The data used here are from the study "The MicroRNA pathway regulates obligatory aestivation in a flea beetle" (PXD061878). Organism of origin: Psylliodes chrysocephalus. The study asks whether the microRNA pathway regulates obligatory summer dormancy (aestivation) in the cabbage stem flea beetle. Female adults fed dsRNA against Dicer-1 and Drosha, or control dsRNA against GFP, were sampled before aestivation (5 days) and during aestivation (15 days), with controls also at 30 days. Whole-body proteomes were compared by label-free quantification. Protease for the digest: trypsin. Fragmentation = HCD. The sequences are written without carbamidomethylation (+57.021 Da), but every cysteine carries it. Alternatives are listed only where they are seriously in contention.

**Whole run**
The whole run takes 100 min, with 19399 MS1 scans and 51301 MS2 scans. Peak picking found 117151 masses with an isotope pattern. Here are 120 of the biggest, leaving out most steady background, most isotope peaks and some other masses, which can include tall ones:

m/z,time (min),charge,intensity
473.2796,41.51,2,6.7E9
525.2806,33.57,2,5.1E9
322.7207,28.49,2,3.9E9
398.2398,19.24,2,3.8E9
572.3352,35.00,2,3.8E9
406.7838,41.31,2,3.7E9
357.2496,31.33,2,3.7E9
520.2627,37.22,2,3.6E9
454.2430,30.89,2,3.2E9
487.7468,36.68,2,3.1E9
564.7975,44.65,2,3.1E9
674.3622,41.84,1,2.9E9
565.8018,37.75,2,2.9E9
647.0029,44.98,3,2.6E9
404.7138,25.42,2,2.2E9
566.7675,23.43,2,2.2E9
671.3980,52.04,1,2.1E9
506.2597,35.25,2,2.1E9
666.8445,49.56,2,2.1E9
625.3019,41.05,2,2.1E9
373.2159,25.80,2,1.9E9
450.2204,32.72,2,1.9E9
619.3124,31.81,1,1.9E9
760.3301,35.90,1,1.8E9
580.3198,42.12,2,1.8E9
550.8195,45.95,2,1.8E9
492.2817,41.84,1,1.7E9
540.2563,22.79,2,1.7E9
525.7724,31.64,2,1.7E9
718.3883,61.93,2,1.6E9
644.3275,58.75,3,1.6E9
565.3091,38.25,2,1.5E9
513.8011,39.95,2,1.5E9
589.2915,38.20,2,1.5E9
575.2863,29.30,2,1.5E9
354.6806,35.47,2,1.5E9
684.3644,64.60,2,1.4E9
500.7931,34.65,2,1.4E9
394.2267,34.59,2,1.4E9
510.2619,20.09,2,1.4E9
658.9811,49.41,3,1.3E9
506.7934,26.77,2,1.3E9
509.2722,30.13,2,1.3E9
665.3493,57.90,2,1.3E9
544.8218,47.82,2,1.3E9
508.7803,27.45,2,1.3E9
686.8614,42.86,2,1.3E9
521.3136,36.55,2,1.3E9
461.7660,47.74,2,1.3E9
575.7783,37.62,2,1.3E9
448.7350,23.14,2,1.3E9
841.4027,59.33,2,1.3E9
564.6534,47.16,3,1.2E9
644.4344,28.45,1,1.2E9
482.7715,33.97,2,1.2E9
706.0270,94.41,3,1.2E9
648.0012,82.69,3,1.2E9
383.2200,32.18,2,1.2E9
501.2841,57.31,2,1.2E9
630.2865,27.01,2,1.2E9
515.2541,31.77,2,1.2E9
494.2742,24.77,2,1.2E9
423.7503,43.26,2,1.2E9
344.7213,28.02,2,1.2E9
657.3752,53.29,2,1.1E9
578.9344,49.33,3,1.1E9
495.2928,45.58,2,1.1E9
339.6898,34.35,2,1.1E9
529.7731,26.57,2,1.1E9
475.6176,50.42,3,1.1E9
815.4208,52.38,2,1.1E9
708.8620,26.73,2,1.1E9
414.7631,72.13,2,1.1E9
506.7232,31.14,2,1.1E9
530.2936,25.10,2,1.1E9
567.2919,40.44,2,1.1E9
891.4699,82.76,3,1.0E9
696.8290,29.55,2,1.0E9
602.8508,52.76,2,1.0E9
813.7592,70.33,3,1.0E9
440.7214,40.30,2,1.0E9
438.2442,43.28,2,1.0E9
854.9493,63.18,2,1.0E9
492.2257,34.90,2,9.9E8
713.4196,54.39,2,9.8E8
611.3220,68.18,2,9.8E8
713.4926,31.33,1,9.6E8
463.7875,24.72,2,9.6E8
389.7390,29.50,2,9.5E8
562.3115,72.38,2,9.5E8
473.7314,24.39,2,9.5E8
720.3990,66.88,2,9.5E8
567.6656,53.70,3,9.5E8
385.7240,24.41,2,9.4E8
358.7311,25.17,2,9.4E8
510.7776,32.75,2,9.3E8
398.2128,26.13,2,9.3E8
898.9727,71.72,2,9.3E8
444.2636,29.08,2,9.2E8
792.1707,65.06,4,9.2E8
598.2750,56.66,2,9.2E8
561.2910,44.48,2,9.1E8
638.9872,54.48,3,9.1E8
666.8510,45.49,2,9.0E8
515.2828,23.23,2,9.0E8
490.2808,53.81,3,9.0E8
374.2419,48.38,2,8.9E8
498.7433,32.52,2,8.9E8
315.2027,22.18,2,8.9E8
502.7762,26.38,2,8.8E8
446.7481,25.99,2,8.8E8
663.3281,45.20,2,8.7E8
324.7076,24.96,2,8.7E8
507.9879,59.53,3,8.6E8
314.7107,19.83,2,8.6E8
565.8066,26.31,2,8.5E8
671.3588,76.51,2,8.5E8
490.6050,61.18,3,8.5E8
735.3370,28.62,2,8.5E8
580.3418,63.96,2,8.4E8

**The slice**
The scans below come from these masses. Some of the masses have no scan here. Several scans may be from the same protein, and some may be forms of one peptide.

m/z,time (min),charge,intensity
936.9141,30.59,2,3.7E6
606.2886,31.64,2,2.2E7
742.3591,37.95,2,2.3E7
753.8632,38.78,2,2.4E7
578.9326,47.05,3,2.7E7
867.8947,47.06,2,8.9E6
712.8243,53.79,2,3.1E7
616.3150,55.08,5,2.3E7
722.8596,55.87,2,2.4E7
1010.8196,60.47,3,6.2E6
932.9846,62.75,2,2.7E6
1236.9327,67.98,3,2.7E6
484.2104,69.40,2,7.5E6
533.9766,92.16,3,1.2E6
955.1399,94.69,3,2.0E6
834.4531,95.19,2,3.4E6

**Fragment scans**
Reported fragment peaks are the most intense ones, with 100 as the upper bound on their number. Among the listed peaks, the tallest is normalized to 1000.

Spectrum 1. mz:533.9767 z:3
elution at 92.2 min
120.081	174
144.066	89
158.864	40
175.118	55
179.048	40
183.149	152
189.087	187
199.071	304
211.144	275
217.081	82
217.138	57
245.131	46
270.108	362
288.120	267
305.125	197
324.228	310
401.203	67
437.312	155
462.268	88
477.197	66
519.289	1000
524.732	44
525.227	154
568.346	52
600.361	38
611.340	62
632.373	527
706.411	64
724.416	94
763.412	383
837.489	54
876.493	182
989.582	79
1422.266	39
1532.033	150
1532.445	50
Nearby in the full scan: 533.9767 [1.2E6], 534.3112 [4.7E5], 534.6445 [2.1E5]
Peak labels: 519.289 is y5, 632.373 is y6, 763.412 is y7, 270.108 is b3-H2O, 324.228 is int IPL, 199.071 is b2-H2O, 211.144 is int IP, 288.120 is b3, 189.087 is a2, 876.493 is y8, 437.312 is int IPLL, 183.149 is int IP-CO, 724.416 is b7, 462.268 is y4, 217.081 is b2, 989.582 is y9, 401.203 is b4, 706.411 is b7-H2O, 611.340 is b6, 217.138 is int LM-CO, 175.118 is y1, 245.131 is int LM, 600.361 is y11++
Top hit: DTAIPLLLMLGSSLR - 99%
Protein: THO complex subunit 2 (PSYICH_LOCUS4757, A0A9P0CRP1)

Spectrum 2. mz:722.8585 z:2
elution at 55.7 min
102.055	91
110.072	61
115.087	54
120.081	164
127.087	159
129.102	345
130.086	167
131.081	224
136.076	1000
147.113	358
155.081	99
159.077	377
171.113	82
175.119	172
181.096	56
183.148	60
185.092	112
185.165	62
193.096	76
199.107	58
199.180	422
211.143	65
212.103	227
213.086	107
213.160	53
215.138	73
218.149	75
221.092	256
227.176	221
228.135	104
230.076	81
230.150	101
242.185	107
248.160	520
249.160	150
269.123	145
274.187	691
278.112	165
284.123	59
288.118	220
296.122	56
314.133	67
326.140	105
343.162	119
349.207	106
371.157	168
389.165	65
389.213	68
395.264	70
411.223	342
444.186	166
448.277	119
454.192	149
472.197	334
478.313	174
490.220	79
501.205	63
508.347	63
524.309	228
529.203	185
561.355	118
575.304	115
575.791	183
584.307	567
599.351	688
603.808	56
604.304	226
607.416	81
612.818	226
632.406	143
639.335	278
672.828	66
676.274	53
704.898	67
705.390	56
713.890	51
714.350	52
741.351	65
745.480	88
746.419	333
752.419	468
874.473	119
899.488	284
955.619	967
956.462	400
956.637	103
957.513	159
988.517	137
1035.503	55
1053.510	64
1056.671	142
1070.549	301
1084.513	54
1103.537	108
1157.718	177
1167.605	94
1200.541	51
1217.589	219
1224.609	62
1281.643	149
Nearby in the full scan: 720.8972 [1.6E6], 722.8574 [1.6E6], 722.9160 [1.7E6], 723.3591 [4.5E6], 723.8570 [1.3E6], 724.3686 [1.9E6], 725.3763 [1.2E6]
Peak labels: 136.076 is imm. Y, 584.307 is y10++, 248.160 is y2, 752.419 is y6, 147.113 is y1, 129.102 is y1-H2O, 411.223 is y3, 1070.549 is y9, 899.488 is y7, 639.335 is y5, 221.092 is b2, 524.309 is y4, 212.103 is int GGP, 604.304 is y11-NH3++, 612.818 is y11++, 529.203 is b6-NH3, 575.791 is y10-NH3++, 130.086 is y1-NH3, 278.112 is b3, 120.081 is imm. F, 1281.643 is y12, 269.123 is int GPN, 575.304 is y10-H2O++, 230.150 is y2-H2O, 1167.605 is y10, 193.096 is a2, 603.808 is y11-H2O++, 676.274 is b7-NH3, 714.350 is parent-NH3++
Top hit: YGGPNGFLDLYTK - 99%
Protein: Glycoside hydrolase family protein 48 (PSYICH_LOCUS14187, A0A9P0DCZ3)
Probable second peptide in the scan: LLNDNQFPLDVR, charge 2, m/z 722.39; its peaks: 175.119 is y1, 227.176 is b2, 274.187 is y2, 389.213 is y3, 599.351 is y5, 746.419 is y6, 874.473 is y7, 988.517 is y8, 1217.589 is y10

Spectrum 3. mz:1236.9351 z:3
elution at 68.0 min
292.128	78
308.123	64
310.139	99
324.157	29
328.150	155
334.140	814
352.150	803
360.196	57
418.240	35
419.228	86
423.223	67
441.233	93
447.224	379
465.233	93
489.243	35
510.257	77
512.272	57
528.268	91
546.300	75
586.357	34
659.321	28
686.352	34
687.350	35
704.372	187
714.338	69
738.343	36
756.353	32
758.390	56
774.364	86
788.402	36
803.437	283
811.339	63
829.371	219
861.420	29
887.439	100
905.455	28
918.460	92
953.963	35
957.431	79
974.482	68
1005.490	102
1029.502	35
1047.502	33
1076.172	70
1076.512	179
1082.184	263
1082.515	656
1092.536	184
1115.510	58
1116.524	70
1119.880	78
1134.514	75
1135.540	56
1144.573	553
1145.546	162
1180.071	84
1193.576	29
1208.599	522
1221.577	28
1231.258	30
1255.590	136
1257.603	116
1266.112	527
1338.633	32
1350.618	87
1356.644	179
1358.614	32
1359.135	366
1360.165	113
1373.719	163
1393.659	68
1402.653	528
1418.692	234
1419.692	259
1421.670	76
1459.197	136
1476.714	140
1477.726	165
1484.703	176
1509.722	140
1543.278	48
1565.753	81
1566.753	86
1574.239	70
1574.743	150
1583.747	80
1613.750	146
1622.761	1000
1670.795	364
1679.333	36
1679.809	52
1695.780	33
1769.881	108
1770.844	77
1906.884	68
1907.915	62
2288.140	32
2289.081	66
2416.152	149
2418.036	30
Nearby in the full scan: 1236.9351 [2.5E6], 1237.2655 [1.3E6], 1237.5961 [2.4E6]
Peak labels: 1622.761 is y32++, 334.140 is b3-H2O, 352.150 is b3, 1144.573 is y23++, 1402.653 is y28++, 1266.112 is y26++, 1208.599 is y25++, 447.224 is b4-H2O, 1359.135 is y27++, 1670.795 is y17, 803.437 is y9, 704.372 is y8, 1092.536 is y12, 1356.644 is y14, 1484.703 is y15, 328.150 is int PET, 1574.743 is y31++ 13C, 2416.152 is y25, 1613.750 is y32-H2O++, 1509.722 is y30++, 1255.590 is y13, 1459.197 is y29++, 1257.603 is y26-NH3++, 1769.881 is y18, 1005.490 is y11, 887.439 is b8-H2O, 310.139 is int PET-H2O, 465.233 is b4, 441.233 is int TLPE, 918.460 is y10, 528.268 is int PETLS, 1350.618 is b12, 774.364 is b7-H2O, 1566.753 is y16-NH3, 1180.071 is y24++, 1565.753 is y16-H2O, 1583.747 is y16, 1119.880 is y33+++, 1421.670 is b13, 546.300 is y6, 1574.239 is y31++, 974.482 is b9-H2O, 1393.659 is y28-H2O++, 1135.540 is y23-H2O++, 1679.333 is y33++, 687.350 is y8-NH3, 418.240 is y4, 953.963 is y19++, 686.352 is y8-H2O, 2288.140 is y23, 1338.633 is y14-H2O, 1231.258 is parent-NH3+++, 324.157 is a3, 905.455 is b8
Top hit: SYTLPETLSWN[Deamidated]GAPGNLHVSVQTYSSDVGTGAATAR - 99%
Protein: Glycoside hydrolase family protein 48 (PSYICH_LOCUS14187, A0A9P0DCZ3)

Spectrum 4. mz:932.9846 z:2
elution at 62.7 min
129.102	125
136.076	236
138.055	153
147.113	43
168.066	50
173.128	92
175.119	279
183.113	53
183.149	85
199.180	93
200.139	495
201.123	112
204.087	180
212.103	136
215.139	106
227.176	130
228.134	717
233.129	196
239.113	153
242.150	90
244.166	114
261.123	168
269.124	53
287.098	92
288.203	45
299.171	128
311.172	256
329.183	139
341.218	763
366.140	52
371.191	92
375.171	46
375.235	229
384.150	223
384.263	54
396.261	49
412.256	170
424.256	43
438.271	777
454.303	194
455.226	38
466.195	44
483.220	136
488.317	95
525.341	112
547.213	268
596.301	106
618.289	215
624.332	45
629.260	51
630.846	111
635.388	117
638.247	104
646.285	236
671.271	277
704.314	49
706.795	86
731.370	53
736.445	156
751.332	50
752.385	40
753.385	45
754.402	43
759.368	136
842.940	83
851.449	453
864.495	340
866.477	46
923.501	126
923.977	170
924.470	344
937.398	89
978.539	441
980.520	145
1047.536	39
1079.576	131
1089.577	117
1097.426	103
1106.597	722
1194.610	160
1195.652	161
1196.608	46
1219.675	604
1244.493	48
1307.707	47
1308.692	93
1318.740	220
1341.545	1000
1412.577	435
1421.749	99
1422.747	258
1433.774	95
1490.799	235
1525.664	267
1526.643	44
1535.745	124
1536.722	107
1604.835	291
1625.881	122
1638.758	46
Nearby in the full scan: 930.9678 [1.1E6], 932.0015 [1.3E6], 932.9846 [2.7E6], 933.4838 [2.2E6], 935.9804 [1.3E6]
Peak labels: 1106.597 is y10, 1219.675 is y11, 851.449 is y16++, 978.539 is y9, 924.470 is parent-NH3++, 864.495 is y8, 1604.835 is y15, 175.119 is y1, 547.213 is b5, 136.076 is imm. Y, 646.285 is b6, 1490.799 is y14, 375.235 is y3, 384.150 is int PNGD, 1318.740 is y12, 618.289 is a6, 233.129 is a2, 923.977 is parent-H2O++, 261.123 is b2, 483.220 is int PNGDV, 759.368 is b7, 1089.577 is y10-NH3, 635.388 is y5, 596.301 is int PNGDVI, 1433.774 is y13, 488.317 is y4, 287.098 is int NGD, 842.940 is y16-NH3++, 269.124 is int PNG, 731.370 is a7, 629.260 is b6-NH3, 375.171 is b3, 288.203 is y2
Top hit: YPNGDVIQNGATFLSIR - 99%
Protein: Glycoside hydrolase family protein 48 (PSYICH_LOCUS14187, A0A9P0DCZ3)
Probable second peptide in the scan: AGLSINLDVNIQGEPPPK, charge 2, m/z 931.51; its peaks: 147.113 is y1, 242.150 is b3, 244.166 is y2, 329.183 is b4, 341.218 is y3, 438.271 is y4, 624.332 is y6

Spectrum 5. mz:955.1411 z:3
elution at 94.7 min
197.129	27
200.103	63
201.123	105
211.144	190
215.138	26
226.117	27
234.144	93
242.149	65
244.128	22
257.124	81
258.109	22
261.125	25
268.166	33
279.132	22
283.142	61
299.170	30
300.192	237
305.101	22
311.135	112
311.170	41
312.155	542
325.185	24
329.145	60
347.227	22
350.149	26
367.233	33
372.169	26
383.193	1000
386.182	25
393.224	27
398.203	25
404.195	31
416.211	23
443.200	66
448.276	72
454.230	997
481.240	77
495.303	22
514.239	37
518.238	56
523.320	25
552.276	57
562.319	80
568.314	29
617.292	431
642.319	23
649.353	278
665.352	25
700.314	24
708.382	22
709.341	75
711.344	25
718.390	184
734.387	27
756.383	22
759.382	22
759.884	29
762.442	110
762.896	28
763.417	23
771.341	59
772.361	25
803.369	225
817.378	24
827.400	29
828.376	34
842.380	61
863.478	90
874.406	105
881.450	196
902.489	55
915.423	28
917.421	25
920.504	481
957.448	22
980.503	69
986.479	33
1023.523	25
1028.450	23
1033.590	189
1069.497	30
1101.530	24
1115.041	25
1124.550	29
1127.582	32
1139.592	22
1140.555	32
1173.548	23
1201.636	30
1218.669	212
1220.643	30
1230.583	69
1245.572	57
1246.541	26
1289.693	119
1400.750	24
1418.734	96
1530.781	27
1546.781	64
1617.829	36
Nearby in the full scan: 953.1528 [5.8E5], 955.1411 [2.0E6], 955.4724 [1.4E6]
Peak labels: 920.504 is y9, 649.353 is y6, 1218.669 is y12, 1033.590 is y10, 1289.693 is y13, 311.135 is int AQE-H2O, 762.442 is y7, 1418.734 is y14, 234.144 is y2, 863.478 is y8, 257.124 is int AGQ, 562.319 is y5, 448.276 is y4, 443.200 is int WAGQ, 1546.781 is y15, 329.145 is int AQE, 902.489 is y9-H2O, 514.239 is int QWAQ, 1617.829 is y16, 986.479 is y19-NH3++, 1201.636 is y12-NH3, 299.170 is int GQL, 915.423 is b9-NH3, 1115.041 is y21-NH3++, 386.182 is int QWA, 325.185 is y6++, 1400.750 is y14-H2O, 416.211 is int TISN, 347.227 is y3, 258.109 is int EAG
Top hit: AIQAAYWAGQWAQEAGQLGTISNTLSK - 90%
Protein: Glycoside hydrolase family protein 48 (PSYICH_LOCUS14187, A0A9P0DCZ3)

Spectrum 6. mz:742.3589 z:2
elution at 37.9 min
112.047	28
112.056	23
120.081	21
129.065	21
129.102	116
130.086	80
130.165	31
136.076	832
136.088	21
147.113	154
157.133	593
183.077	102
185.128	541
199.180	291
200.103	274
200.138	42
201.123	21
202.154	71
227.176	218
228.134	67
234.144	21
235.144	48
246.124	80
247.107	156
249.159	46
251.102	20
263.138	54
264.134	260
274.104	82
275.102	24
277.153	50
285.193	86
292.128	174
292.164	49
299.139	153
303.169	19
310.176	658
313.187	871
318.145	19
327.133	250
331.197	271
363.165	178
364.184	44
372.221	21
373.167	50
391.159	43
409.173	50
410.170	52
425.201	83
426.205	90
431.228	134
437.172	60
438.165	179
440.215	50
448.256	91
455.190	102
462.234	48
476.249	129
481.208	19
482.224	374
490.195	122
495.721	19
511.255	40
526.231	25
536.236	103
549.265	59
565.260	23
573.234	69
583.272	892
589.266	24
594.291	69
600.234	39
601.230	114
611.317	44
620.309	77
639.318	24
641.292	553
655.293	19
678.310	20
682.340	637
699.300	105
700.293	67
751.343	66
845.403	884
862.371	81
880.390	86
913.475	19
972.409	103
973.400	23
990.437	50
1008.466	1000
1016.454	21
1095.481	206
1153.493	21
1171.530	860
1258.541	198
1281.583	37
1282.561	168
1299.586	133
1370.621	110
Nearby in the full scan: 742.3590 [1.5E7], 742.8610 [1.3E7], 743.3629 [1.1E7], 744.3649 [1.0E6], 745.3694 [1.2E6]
Peak labels: 1008.466 is y8, 583.272 is y5, 845.403 is y7, 313.187 is b3, 1171.530 is y9, 136.076 is imm. Y, 310.176 is y2, 682.340 is y6, 157.133 is a2, 641.292 is y10-H2O++, 185.128 is b2, 482.224 is y4, 200.103 is int AQ, 264.134 is int QY-CO, 327.133 is int YY, 363.165 is int AQY, 292.128 is int QY, 1282.561 is y10-NH3, 147.113 is y1, 299.139 is int YY-CO, 1299.586 is y10, 476.249 is b4, 490.195 is int YYY, 129.102 is y1-H2O, 1370.621 is y11, 455.190 is int QYY, 448.256 is a4, 426.205 is int YYV, 285.193 is a3, 425.201 is y3, 274.104 is int TGD, 130.086 is y1-NH3, 263.138 is int YV, 292.164 is y2-H2O, 235.144 is int YV-CO, 364.184 is int YVT, 611.317 is a5, 1281.583 is y10-H2O, 526.231 is int AQYY, 589.266 is int YYYV, 639.318 is b5, 565.260 is y5-H2O, 201.123 is int VT
Top hit: LAQYYYVTGDYK - 99%
Protein: Glycoside hydrolase family protein 48 (PSYICH_LOCUS14187, A0A9P0DCZ3)

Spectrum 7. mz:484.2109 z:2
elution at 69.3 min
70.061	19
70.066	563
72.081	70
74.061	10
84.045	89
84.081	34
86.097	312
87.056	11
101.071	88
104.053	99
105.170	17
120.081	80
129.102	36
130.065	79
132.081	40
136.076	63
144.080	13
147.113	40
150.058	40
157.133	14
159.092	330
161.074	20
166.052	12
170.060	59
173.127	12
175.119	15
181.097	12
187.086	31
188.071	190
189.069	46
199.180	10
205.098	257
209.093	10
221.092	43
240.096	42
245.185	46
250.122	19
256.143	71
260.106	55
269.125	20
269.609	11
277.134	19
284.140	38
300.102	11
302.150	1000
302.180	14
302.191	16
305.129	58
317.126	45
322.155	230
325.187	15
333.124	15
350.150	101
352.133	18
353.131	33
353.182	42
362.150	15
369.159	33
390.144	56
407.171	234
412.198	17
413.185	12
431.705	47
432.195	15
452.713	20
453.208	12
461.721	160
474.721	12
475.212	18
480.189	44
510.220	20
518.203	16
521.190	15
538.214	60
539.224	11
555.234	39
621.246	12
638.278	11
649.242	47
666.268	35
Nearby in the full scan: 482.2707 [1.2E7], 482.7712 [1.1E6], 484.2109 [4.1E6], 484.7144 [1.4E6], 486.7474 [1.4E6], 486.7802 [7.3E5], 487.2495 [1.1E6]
Peak labels: 302.150 is y2, 70.066 is imm. P, 159.092 is imm. W, 205.098 is y1, 407.171 is b3, 322.155 is a2, 350.150 is b2, 104.053 is imm. M, 84.045 is imm. Q-NH3, 101.071 is imm. Q, 136.076 is imm. Y, 538.214 is b4, 260.106 is int MQ, 649.242 is b5-NH3, 189.069 is int GM, 317.126 is int GMQ, 480.189 is int YGMQ, 221.092 is int YG, 284.140 is y2-H2O, 666.268 is b5, 187.086 is y1-H2O, 161.074 is int GM-CO, 510.220 is a4, 352.133 is int YGM, 412.198 is y3-H2O, 413.185 is y3-NH3, 638.278 is a5
Top hit: WYGMQPW - 98%
Protein: Glycoside hydrolase family protein 48 (PSYICH_LOCUS14187, A0A9P0DCZ3)

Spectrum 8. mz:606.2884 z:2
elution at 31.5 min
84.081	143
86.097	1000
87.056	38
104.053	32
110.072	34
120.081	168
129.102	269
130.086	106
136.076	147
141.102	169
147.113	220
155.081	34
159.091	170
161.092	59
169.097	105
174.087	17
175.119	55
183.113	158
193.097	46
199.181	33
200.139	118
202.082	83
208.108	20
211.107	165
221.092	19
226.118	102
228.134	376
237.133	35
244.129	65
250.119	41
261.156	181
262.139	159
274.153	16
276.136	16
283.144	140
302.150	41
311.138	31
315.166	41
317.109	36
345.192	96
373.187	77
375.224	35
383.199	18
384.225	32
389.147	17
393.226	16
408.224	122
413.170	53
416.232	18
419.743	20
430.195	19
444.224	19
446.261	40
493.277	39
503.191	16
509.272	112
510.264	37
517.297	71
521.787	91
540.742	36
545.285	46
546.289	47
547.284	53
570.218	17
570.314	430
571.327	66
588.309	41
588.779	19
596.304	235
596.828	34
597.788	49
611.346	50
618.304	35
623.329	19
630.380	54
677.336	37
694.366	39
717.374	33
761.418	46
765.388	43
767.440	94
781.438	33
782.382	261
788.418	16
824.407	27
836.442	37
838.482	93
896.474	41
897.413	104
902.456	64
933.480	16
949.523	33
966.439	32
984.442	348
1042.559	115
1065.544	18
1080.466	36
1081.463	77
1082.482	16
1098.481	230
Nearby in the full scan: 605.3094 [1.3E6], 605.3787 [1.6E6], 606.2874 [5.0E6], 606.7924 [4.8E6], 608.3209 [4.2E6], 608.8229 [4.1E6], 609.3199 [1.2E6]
Peak labels: 86.097 is imm. L/I, 228.134 is b2, 984.442 is y8, 129.102 is y1-H2O, 782.382 is y6, 596.304 is y5, 1098.481 is y9, 147.113 is y1, 261.156 is y2, 159.091 is imm. W, 120.081 is imm. F, 211.107 is b2-NH3, 84.081 is imm. K-NH3, 408.224 is y3, 200.139 is a2, 509.272 is y4, 130.086 is y1-NH3, 897.413 is y7, 202.082 is int NS, 1081.463 is y9-NH3, 244.129 is y2-NH3, 413.170 is b4-NH3, 315.166 is b3, 87.056 is imm. N, 540.742 is y9-H2O++, 1080.466 is y9-H2O, 317.109 is int NSD, 966.439 is y8-H2O, 430.195 is b4, 389.147 is int SDW, 174.087 is int NS-CO, 503.191 is int NSDW
Top hit: INSDWSTFNK - 99%
Protein: Glycoside hydrolase family protein 48 (PSYICH_LOCUS14187, A0A9P0DCZ3)

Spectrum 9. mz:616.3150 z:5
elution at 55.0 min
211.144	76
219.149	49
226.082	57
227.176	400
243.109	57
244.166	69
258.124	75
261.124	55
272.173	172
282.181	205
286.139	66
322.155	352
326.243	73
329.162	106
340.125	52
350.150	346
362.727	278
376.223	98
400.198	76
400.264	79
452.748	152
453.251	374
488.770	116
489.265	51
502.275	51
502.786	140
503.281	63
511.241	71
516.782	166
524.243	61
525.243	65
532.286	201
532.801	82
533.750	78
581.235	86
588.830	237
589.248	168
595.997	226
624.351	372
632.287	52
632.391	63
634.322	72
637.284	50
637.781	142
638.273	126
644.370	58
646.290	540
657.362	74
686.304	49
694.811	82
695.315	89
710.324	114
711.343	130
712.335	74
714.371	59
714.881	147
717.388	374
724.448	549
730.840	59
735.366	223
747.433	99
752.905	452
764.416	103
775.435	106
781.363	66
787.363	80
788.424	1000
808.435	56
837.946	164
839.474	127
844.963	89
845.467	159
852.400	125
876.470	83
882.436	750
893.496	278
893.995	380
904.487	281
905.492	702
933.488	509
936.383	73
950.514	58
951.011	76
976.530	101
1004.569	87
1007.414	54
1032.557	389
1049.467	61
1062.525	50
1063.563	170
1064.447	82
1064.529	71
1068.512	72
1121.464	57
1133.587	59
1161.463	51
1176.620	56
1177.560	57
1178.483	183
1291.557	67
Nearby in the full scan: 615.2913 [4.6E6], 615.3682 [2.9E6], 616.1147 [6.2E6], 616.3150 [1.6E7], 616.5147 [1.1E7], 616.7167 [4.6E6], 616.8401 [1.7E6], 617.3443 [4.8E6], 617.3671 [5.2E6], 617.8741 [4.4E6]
Peak labels: 788.424 is y14++, 724.448 is y6, 646.290 is b12++, 752.905 is y13++, 893.995 is y16++ 13C, 717.388 is y12++, 624.351 is y11++, 362.727 is y6++, 893.496 is y16++, 588.830 is y10++, 595.997 is y16+++, 282.181 is int PLA, 532.286 is y9++, 272.173 is y2, 1063.563 is y9, 845.467 is y15++ 13C, 637.781 is b12-NH3++, 839.474 is y7, 488.770 is y8++, 329.162 is int AAW, 976.530 is y8, 844.963 is y15++, 695.315 is b13++ 13C, 694.811 is b13++, 400.264 is y3, 400.198 is int AAWA, 951.011 is y17++ 13C, 1291.557 is b12, 286.139 is b3, 525.243 is b10++, 1049.467 is b10, 950.514 is y17++, 340.125 is int SHD, 502.275 is y13+++, 637.284 is b12-H2O++, 686.304 is b13-NH3++
Top hit: IGDSTAHFGYQNPLAAWALSHDPNLKPR isolated at M+1 - 99%
Protein: Glycoside hydrolase family protein 48 (PSYICH_LOCUS14187, A0A9P0DCZ3)

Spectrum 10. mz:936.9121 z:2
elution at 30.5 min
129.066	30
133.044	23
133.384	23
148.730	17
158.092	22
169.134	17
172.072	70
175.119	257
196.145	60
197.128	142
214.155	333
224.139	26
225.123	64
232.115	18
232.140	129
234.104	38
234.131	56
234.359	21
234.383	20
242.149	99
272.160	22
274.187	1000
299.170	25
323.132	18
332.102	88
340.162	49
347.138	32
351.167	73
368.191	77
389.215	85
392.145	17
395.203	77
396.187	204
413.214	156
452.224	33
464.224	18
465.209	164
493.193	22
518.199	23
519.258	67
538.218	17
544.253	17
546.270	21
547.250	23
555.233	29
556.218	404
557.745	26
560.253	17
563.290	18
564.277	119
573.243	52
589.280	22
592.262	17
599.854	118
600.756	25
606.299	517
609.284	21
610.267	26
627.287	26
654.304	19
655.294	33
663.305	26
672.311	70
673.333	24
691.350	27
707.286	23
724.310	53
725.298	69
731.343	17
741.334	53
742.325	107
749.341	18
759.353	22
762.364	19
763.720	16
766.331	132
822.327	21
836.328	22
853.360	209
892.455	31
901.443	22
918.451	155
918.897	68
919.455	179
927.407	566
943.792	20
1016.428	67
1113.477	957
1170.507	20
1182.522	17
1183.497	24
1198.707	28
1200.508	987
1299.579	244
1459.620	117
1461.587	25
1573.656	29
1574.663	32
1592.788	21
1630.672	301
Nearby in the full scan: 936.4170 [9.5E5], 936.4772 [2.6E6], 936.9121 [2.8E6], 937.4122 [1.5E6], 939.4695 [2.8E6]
Peak labels: 1200.508 is y11, 1113.477 is y10, 927.407 is parent-H2O++, 606.299 is y6, 556.218 is b5-NH3, 214.155 is a2, 1630.672 is y15, 175.119 is y1, 1299.579 is y12, 853.360 is y8, 396.187 is b4-NH3, 413.214 is b4, 766.331 is y7, 232.140 is y2, 1459.620 is y13, 742.325 is b7-NH3, 242.149 is b2, 332.102 is int GNC, 395.203 is y3, 172.072 is int GN, 672.311 is b6, 1016.428 is y9, 225.123 is b2-NH3, 741.334 is b7-H2O, 573.243 is b5, 452.224 is y4, 1574.663 is y14 13C, 347.138 is int CVS, 555.233 is b5-H2O, 1573.656 is y14, 224.139 is b2-H2O, 600.756 is y11++, 299.170 is b3, 133.044 is imm. C(cam), 158.092 is y1-NH3, 836.328 is y8-NH3, 654.304 is b6-H2O
Top hit: QIGNCVSPYSCPGGYGR isolated at M+1 - 99%
Protein: Glycoside hydrolase family protein 48 (PSYICH_LOCUS14187, A0A9P0DCZ3)

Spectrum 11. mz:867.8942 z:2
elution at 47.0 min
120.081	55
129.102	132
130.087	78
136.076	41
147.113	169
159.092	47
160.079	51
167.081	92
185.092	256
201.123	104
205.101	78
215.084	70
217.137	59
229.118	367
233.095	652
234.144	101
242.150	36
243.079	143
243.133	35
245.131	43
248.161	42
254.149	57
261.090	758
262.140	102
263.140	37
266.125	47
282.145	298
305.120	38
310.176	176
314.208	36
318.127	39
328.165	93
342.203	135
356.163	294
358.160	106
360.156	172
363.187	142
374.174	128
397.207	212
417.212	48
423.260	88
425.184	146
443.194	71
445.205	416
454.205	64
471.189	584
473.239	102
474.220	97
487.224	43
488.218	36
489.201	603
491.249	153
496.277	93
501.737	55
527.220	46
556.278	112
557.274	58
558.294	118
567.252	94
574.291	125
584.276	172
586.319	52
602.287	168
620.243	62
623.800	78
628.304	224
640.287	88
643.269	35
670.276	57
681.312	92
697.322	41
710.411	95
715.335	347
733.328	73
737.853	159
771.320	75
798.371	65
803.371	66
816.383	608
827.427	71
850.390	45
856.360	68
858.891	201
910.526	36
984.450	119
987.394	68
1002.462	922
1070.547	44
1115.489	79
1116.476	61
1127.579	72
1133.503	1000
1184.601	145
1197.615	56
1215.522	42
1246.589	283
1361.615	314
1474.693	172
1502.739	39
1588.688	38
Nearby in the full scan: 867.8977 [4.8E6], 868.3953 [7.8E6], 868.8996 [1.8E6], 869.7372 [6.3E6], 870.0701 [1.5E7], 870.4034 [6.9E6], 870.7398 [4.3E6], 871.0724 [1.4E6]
Peak labels: 1133.503 is y9, 1002.462 is y8, 261.090 is b2, 233.095 is a2, 816.383 is y7, 489.201 is b4, 471.189 is b4-H2O, 229.118 is int LD, 715.335 is y6, 1361.615 is y11, 356.163 is b3-H2O, 1246.589 is y10, 628.304 is y5, 858.891 is parent-H2O++, 360.156 is int MLD, 584.276 is b5-H2O, 1474.693 is y12, 147.113 is y1, 602.287 is b5, 737.853 is y12++, 491.249 is y4, 243.079 is b2-H2O, 363.187 is y3, 342.203 is int LDI, 129.102 is y1-H2O, 374.174 is b3, 574.291 is a5, 984.450 is y8-H2O, 201.123 is int LD-CO, 262.140 is y2, 473.239 is y4-H2O, 474.220 is y4-NH3, 567.252 is y9++, 681.312 is y11++, 1115.489 is y9-H2O, 623.800 is y10++, 130.087 is y1-NH3, 733.328 is b6, 803.371 is y13++, 798.371 is y7-H2O, 454.205 is int TSHQ, 1116.476 is y9-NH3, 217.137 is int ML-CO, 501.737 is y8++, 266.125 is int HQ, 159.092 is imm. W, 245.131 is int ML, 697.322 is y6-H2O, 318.127 is int MW, 1588.688 is b13
Top hit: EMLDIMWTSHQTDK - 99%
Protein: Glycoside hydrolase family protein 48 (PSYICH_LOCUS14187, A0A9P0DCZ3)

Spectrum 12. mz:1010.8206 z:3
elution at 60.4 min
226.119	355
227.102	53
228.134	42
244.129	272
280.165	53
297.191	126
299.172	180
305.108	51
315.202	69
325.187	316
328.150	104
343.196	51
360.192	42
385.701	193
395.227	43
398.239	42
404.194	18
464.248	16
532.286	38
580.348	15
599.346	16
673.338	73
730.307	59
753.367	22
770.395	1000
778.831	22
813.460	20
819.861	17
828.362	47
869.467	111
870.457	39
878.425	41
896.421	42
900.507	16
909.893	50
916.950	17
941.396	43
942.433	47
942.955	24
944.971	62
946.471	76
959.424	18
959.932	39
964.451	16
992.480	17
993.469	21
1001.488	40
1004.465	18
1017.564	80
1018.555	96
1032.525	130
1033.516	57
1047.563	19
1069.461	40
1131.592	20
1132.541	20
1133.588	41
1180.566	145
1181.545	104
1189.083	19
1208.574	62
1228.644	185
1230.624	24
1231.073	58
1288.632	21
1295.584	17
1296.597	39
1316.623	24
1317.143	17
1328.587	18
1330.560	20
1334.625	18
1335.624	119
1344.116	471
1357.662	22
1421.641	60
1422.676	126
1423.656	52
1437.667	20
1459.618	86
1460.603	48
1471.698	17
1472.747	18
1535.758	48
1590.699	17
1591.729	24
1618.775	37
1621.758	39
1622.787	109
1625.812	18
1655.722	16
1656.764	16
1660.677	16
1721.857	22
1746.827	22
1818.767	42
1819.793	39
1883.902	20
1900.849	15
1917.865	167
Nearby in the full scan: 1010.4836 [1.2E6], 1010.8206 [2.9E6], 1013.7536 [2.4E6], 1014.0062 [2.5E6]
Peak labels: 770.395 is y7, 1344.116 is y23++, 226.119 is b3-H2O, 325.187 is b4-H2O, 244.129 is b3, 385.701 is y7++, 1228.644 is y11, 1180.566 is y20++, 1032.525 is y9, 1335.624 is y23-NH3++, 869.467 is y8, 328.150 is int PET, 673.338 is y6, 315.202 is a4, 1231.073 is y21++, 227.102 is int PE, 343.196 is b4, 828.362 is b15-NH3++, 360.192 is int PVY, 1618.775 is y14, 753.367 is y7-NH3, 1746.827 is y15, 1883.902 is y16, 1131.592 is y10, 1004.465 is parent-H2O+++, 1295.584 is y22++, 1655.722 is b15-NH3
Top hit: GVSVPETPDTYHQFNEPVYVPPGWTGR isolated at M+1 - 99%
Protein: Glycoside hydrolase family protein 48 (PSYICH_LOCUS14187, A0A9P0DCZ3)

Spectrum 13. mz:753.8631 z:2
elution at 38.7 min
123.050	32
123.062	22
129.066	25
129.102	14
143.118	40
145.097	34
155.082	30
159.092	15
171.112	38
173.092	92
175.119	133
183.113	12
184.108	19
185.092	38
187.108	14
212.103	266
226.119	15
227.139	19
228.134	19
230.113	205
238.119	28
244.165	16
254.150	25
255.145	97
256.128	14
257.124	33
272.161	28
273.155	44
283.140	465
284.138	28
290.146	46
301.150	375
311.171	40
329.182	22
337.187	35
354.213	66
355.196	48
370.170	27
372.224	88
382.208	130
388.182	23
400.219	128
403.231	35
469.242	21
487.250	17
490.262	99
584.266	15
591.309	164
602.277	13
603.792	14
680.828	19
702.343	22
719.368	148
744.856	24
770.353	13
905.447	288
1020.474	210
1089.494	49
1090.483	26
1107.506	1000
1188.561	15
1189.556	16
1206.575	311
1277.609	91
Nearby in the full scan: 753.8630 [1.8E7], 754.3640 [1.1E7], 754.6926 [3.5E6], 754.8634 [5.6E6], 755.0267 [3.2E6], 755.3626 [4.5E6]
Peak labels: 1107.506 is y9, 283.140 is b4-H2O, 301.150 is b4, 1206.575 is y10, 905.447 is y7, 212.103 is b3-H2O, 1020.474 is y8, 230.113 is b3, 591.309 is y5, 719.368 is y6, 175.119 is y1, 382.208 is b5-H2O, 400.219 is b5, 490.262 is y4, 173.092 is int AT, 1277.609 is y11, 372.224 is a5, 1089.494 is y9-H2O, 290.146 is y2, 273.155 is a4, 143.118 is int AV-CO, 171.112 is int AV, 403.231 is y3, 145.097 is int AT-CO, 155.082 is int AT-H2O, 272.161 is int TAV, 1090.483 is y9-NH3, 254.150 is int TAV-H2O, 129.066 is b2, 744.856 is parent-H2O++, 702.343 is y6-NH3, 469.242 is b6-H2O, 680.828 is y12-H2O++, 487.250 is b6, 1189.556 is y10-NH3, 159.092 is imm. W, 1188.561 is y10-H2O, 584.266 is b7-H2O, 603.792 is y10++, 187.108 is int VS, 770.353 is b8-H2O, 602.277 is b7
Top hit: GATAVSDWQTSLDR - 99%
Protein: Glycoside hydrolase family protein 48 (PSYICH_LOCUS14187, A0A9P0DCZ3)

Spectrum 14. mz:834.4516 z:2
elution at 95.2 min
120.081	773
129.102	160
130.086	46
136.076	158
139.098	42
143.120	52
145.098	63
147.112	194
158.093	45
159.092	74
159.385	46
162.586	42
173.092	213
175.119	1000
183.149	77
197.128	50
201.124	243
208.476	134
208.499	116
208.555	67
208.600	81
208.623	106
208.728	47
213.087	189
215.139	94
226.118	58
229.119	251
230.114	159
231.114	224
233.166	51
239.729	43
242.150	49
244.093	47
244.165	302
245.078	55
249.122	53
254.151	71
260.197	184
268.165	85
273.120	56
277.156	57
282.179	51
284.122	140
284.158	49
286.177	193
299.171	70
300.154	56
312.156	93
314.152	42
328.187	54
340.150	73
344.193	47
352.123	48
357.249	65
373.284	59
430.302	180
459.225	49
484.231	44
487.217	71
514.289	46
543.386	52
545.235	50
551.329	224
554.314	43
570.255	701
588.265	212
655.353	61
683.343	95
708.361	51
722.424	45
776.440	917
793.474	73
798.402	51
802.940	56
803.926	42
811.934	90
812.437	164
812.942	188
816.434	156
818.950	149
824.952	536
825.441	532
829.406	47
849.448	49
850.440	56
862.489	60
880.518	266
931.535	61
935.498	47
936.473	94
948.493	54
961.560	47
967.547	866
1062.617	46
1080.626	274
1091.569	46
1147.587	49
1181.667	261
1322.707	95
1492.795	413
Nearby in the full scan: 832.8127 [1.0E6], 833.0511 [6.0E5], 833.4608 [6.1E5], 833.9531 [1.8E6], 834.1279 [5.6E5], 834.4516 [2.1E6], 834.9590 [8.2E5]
Peak labels: 967.547 is y9, 120.081 is imm. F, 570.255 is b5-H2O, 825.441 is parent-H2O++, 1080.626 is y10, 880.518 is y8, 1181.667 is y11, 588.265 is b5, 147.112 is y1, 260.197 is y2, 430.302 is y4, 129.102 is y1-H2O, 136.076 is imm. Y, 683.343 is b6-H2O, 312.156 is a3, 793.474 is y7, 340.150 is b3, 487.217 is b4, 862.489 is y8-H2O, 373.284 is y3, 543.386 is y5, 459.225 is a4, 130.086 is y1-NH3, 1062.617 is y10-H2O
Top hit: [Gln->pyro-Glu]-QDLFTLSSSYLGLLK - 99%
Protein: THO complex subunit 2 (PSYICH_LOCUS4757, A0A9P0CRP1)

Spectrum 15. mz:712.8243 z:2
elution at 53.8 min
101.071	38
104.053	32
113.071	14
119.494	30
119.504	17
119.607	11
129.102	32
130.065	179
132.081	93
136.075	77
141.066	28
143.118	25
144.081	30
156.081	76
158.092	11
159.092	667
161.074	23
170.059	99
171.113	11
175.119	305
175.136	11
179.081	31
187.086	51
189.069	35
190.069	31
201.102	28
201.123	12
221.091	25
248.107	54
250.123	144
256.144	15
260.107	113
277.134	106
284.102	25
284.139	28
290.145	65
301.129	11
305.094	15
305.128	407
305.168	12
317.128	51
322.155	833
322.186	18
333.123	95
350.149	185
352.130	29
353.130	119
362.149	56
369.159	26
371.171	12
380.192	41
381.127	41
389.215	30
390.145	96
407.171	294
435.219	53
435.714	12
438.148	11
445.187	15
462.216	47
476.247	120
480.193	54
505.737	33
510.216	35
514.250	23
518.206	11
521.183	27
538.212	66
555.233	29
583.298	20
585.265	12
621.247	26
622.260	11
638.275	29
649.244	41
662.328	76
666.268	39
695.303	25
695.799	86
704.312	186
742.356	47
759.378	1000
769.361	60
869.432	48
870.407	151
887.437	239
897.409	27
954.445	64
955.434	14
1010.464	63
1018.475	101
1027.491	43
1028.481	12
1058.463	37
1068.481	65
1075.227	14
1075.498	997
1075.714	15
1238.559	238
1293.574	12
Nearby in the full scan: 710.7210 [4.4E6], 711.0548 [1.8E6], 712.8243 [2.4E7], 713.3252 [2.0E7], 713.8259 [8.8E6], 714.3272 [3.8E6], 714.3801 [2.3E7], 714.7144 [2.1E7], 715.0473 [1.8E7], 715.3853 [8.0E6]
Compared with scan 7, the neutral mass is about 457.23 Da heavier. The peaks in common include that scan's b2, b3, b4 and b5. Moved by the same mass: scan 7's y1 to 662.328 (y5 here), y2 to 759.378 (y6 here).
Peak labels: 759.378 is y6, 1075.498 is y9, 322.155 is a2, 159.092 is imm. W, 175.119 is y1, 407.171 is b3, 887.437 is y7, 1238.559 is y10, 704.312 is parent-NH3++, 350.149 is b2, 870.407 is y7-NH3, 476.247 is y4, 260.107 is int MQ, 1018.475 is y8, 136.075 is imm. Y, 662.328 is y5, 538.212 is b4, 290.145 is y2, 480.193 is int YGMQ, 435.219 is y7-H2O++, 317.128 is int GMQ, 869.432 is y7-H2O, 742.356 is y6-NH3, 380.192 is y6++, 649.244 is b5-NH3, 666.268 is b5, 101.071 is imm. Q, 1058.463 is y9-NH3, 510.216 is a4, 189.069 is int GM, 104.053 is imm. M, 389.215 is y3, 638.275 is a5, 352.130 is int YGM, 284.139 is int PW, 221.091 is int YG, 161.074 is int GM-CO, 256.144 is int PW-CO, 585.265 is int PWSVD, 371.171 is int PWS, 158.092 is y1-NH3
Top hit: WYGMQPWSVDR - 99%
Protein: Glycoside hydrolase family protein 48 (PSYICH_LOCUS14187, A0A9P0DCZ3)

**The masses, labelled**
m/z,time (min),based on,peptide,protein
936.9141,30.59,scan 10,QIGNCVSPYSCPGGYGR isolated at M+1,Glycoside hydrolase family protein 48 (A0A9P0DCZ3)
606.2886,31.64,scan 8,INSDWSTFNK,Glycoside hydrolase family protein 48 (A0A9P0DCZ3)
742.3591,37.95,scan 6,LAQYYYVTGDYK,Glycoside hydrolase family protein 48 (A0A9P0DCZ3)
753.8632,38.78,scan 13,GATAVSDWQTSLDR,Glycoside hydrolase family protein 48 (A0A9P0DCZ3)
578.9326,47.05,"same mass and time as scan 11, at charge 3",EMLDIMWTSHQTDK,Glycoside hydrolase family protein 48 (A0A9P0DCZ3)
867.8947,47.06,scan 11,EMLDIMWTSHQTDK,Glycoside hydrolase family protein 48 (A0A9P0DCZ3)
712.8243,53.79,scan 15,WYGMQPWSVDR,Glycoside hydrolase family protein 48 (A0A9P0DCZ3)
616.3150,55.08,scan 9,IGDSTAHFGYQNPLAAWALSHDPNLKPR isolated at M+1,Glycoside hydrolase family protein 48 (A0A9P0DCZ3)
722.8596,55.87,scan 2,YGGPNGFLDLYTK,Glycoside hydrolase family protein 48 (A0A9P0DCZ3)
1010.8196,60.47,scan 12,GVSVPETPDTYHQFNEPVYVPPGWTGR isolated at M+1,Glycoside hydrolase family protein 48 (A0A9P0DCZ3)
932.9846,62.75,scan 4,YPNGDVIQNGATFLSIR,Glycoside hydrolase family protein 48 (A0A9P0DCZ3)
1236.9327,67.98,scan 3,SYTLPETLSWN[Deamidated]GAPGNLHVSVQTYSSDVGTGAATAR,Glycoside hydrolase family protein 48 (A0A9P0DCZ3)
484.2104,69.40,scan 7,WYGMQPW,Glycoside hydrolase family protein 48 (A0A9P0DCZ3)
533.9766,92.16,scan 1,DTAIPLLLMLGSSLR,THO complex subunit 2 (A0A9P0CRP1)
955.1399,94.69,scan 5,AIQAAYWAGQWAQEAGQLGTISNTLSK,Glycoside hydrolase family protein 48 (A0A9P0DCZ3)
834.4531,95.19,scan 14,[Gln->pyro-Glu]-QDLFTLSSSYLGLLK,THO complex subunit 2 (A0A9P0CRP1)

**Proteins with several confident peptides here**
- Scans 1 and 14: 2 peptides of THO complex subunit 2 (PSYICH_LOCUS4757, A0A9P0CRP1). These scans cover residues 428-442 and 1160-1174 of its 1515 residues.
- Scans 2, 3, 4, 5, 6, 7, 8, 9, 10, 11, 12, 13 and 15: 13 peptides of Glycoside hydrolase family protein 48 (PSYICH_LOCUS14187, A0A9P0DCZ3). These scans cover residues 79-88, 215-227, 247-273, 292-308, 335-376, 434-456, 479-514 and 534-591 of its 639 residues.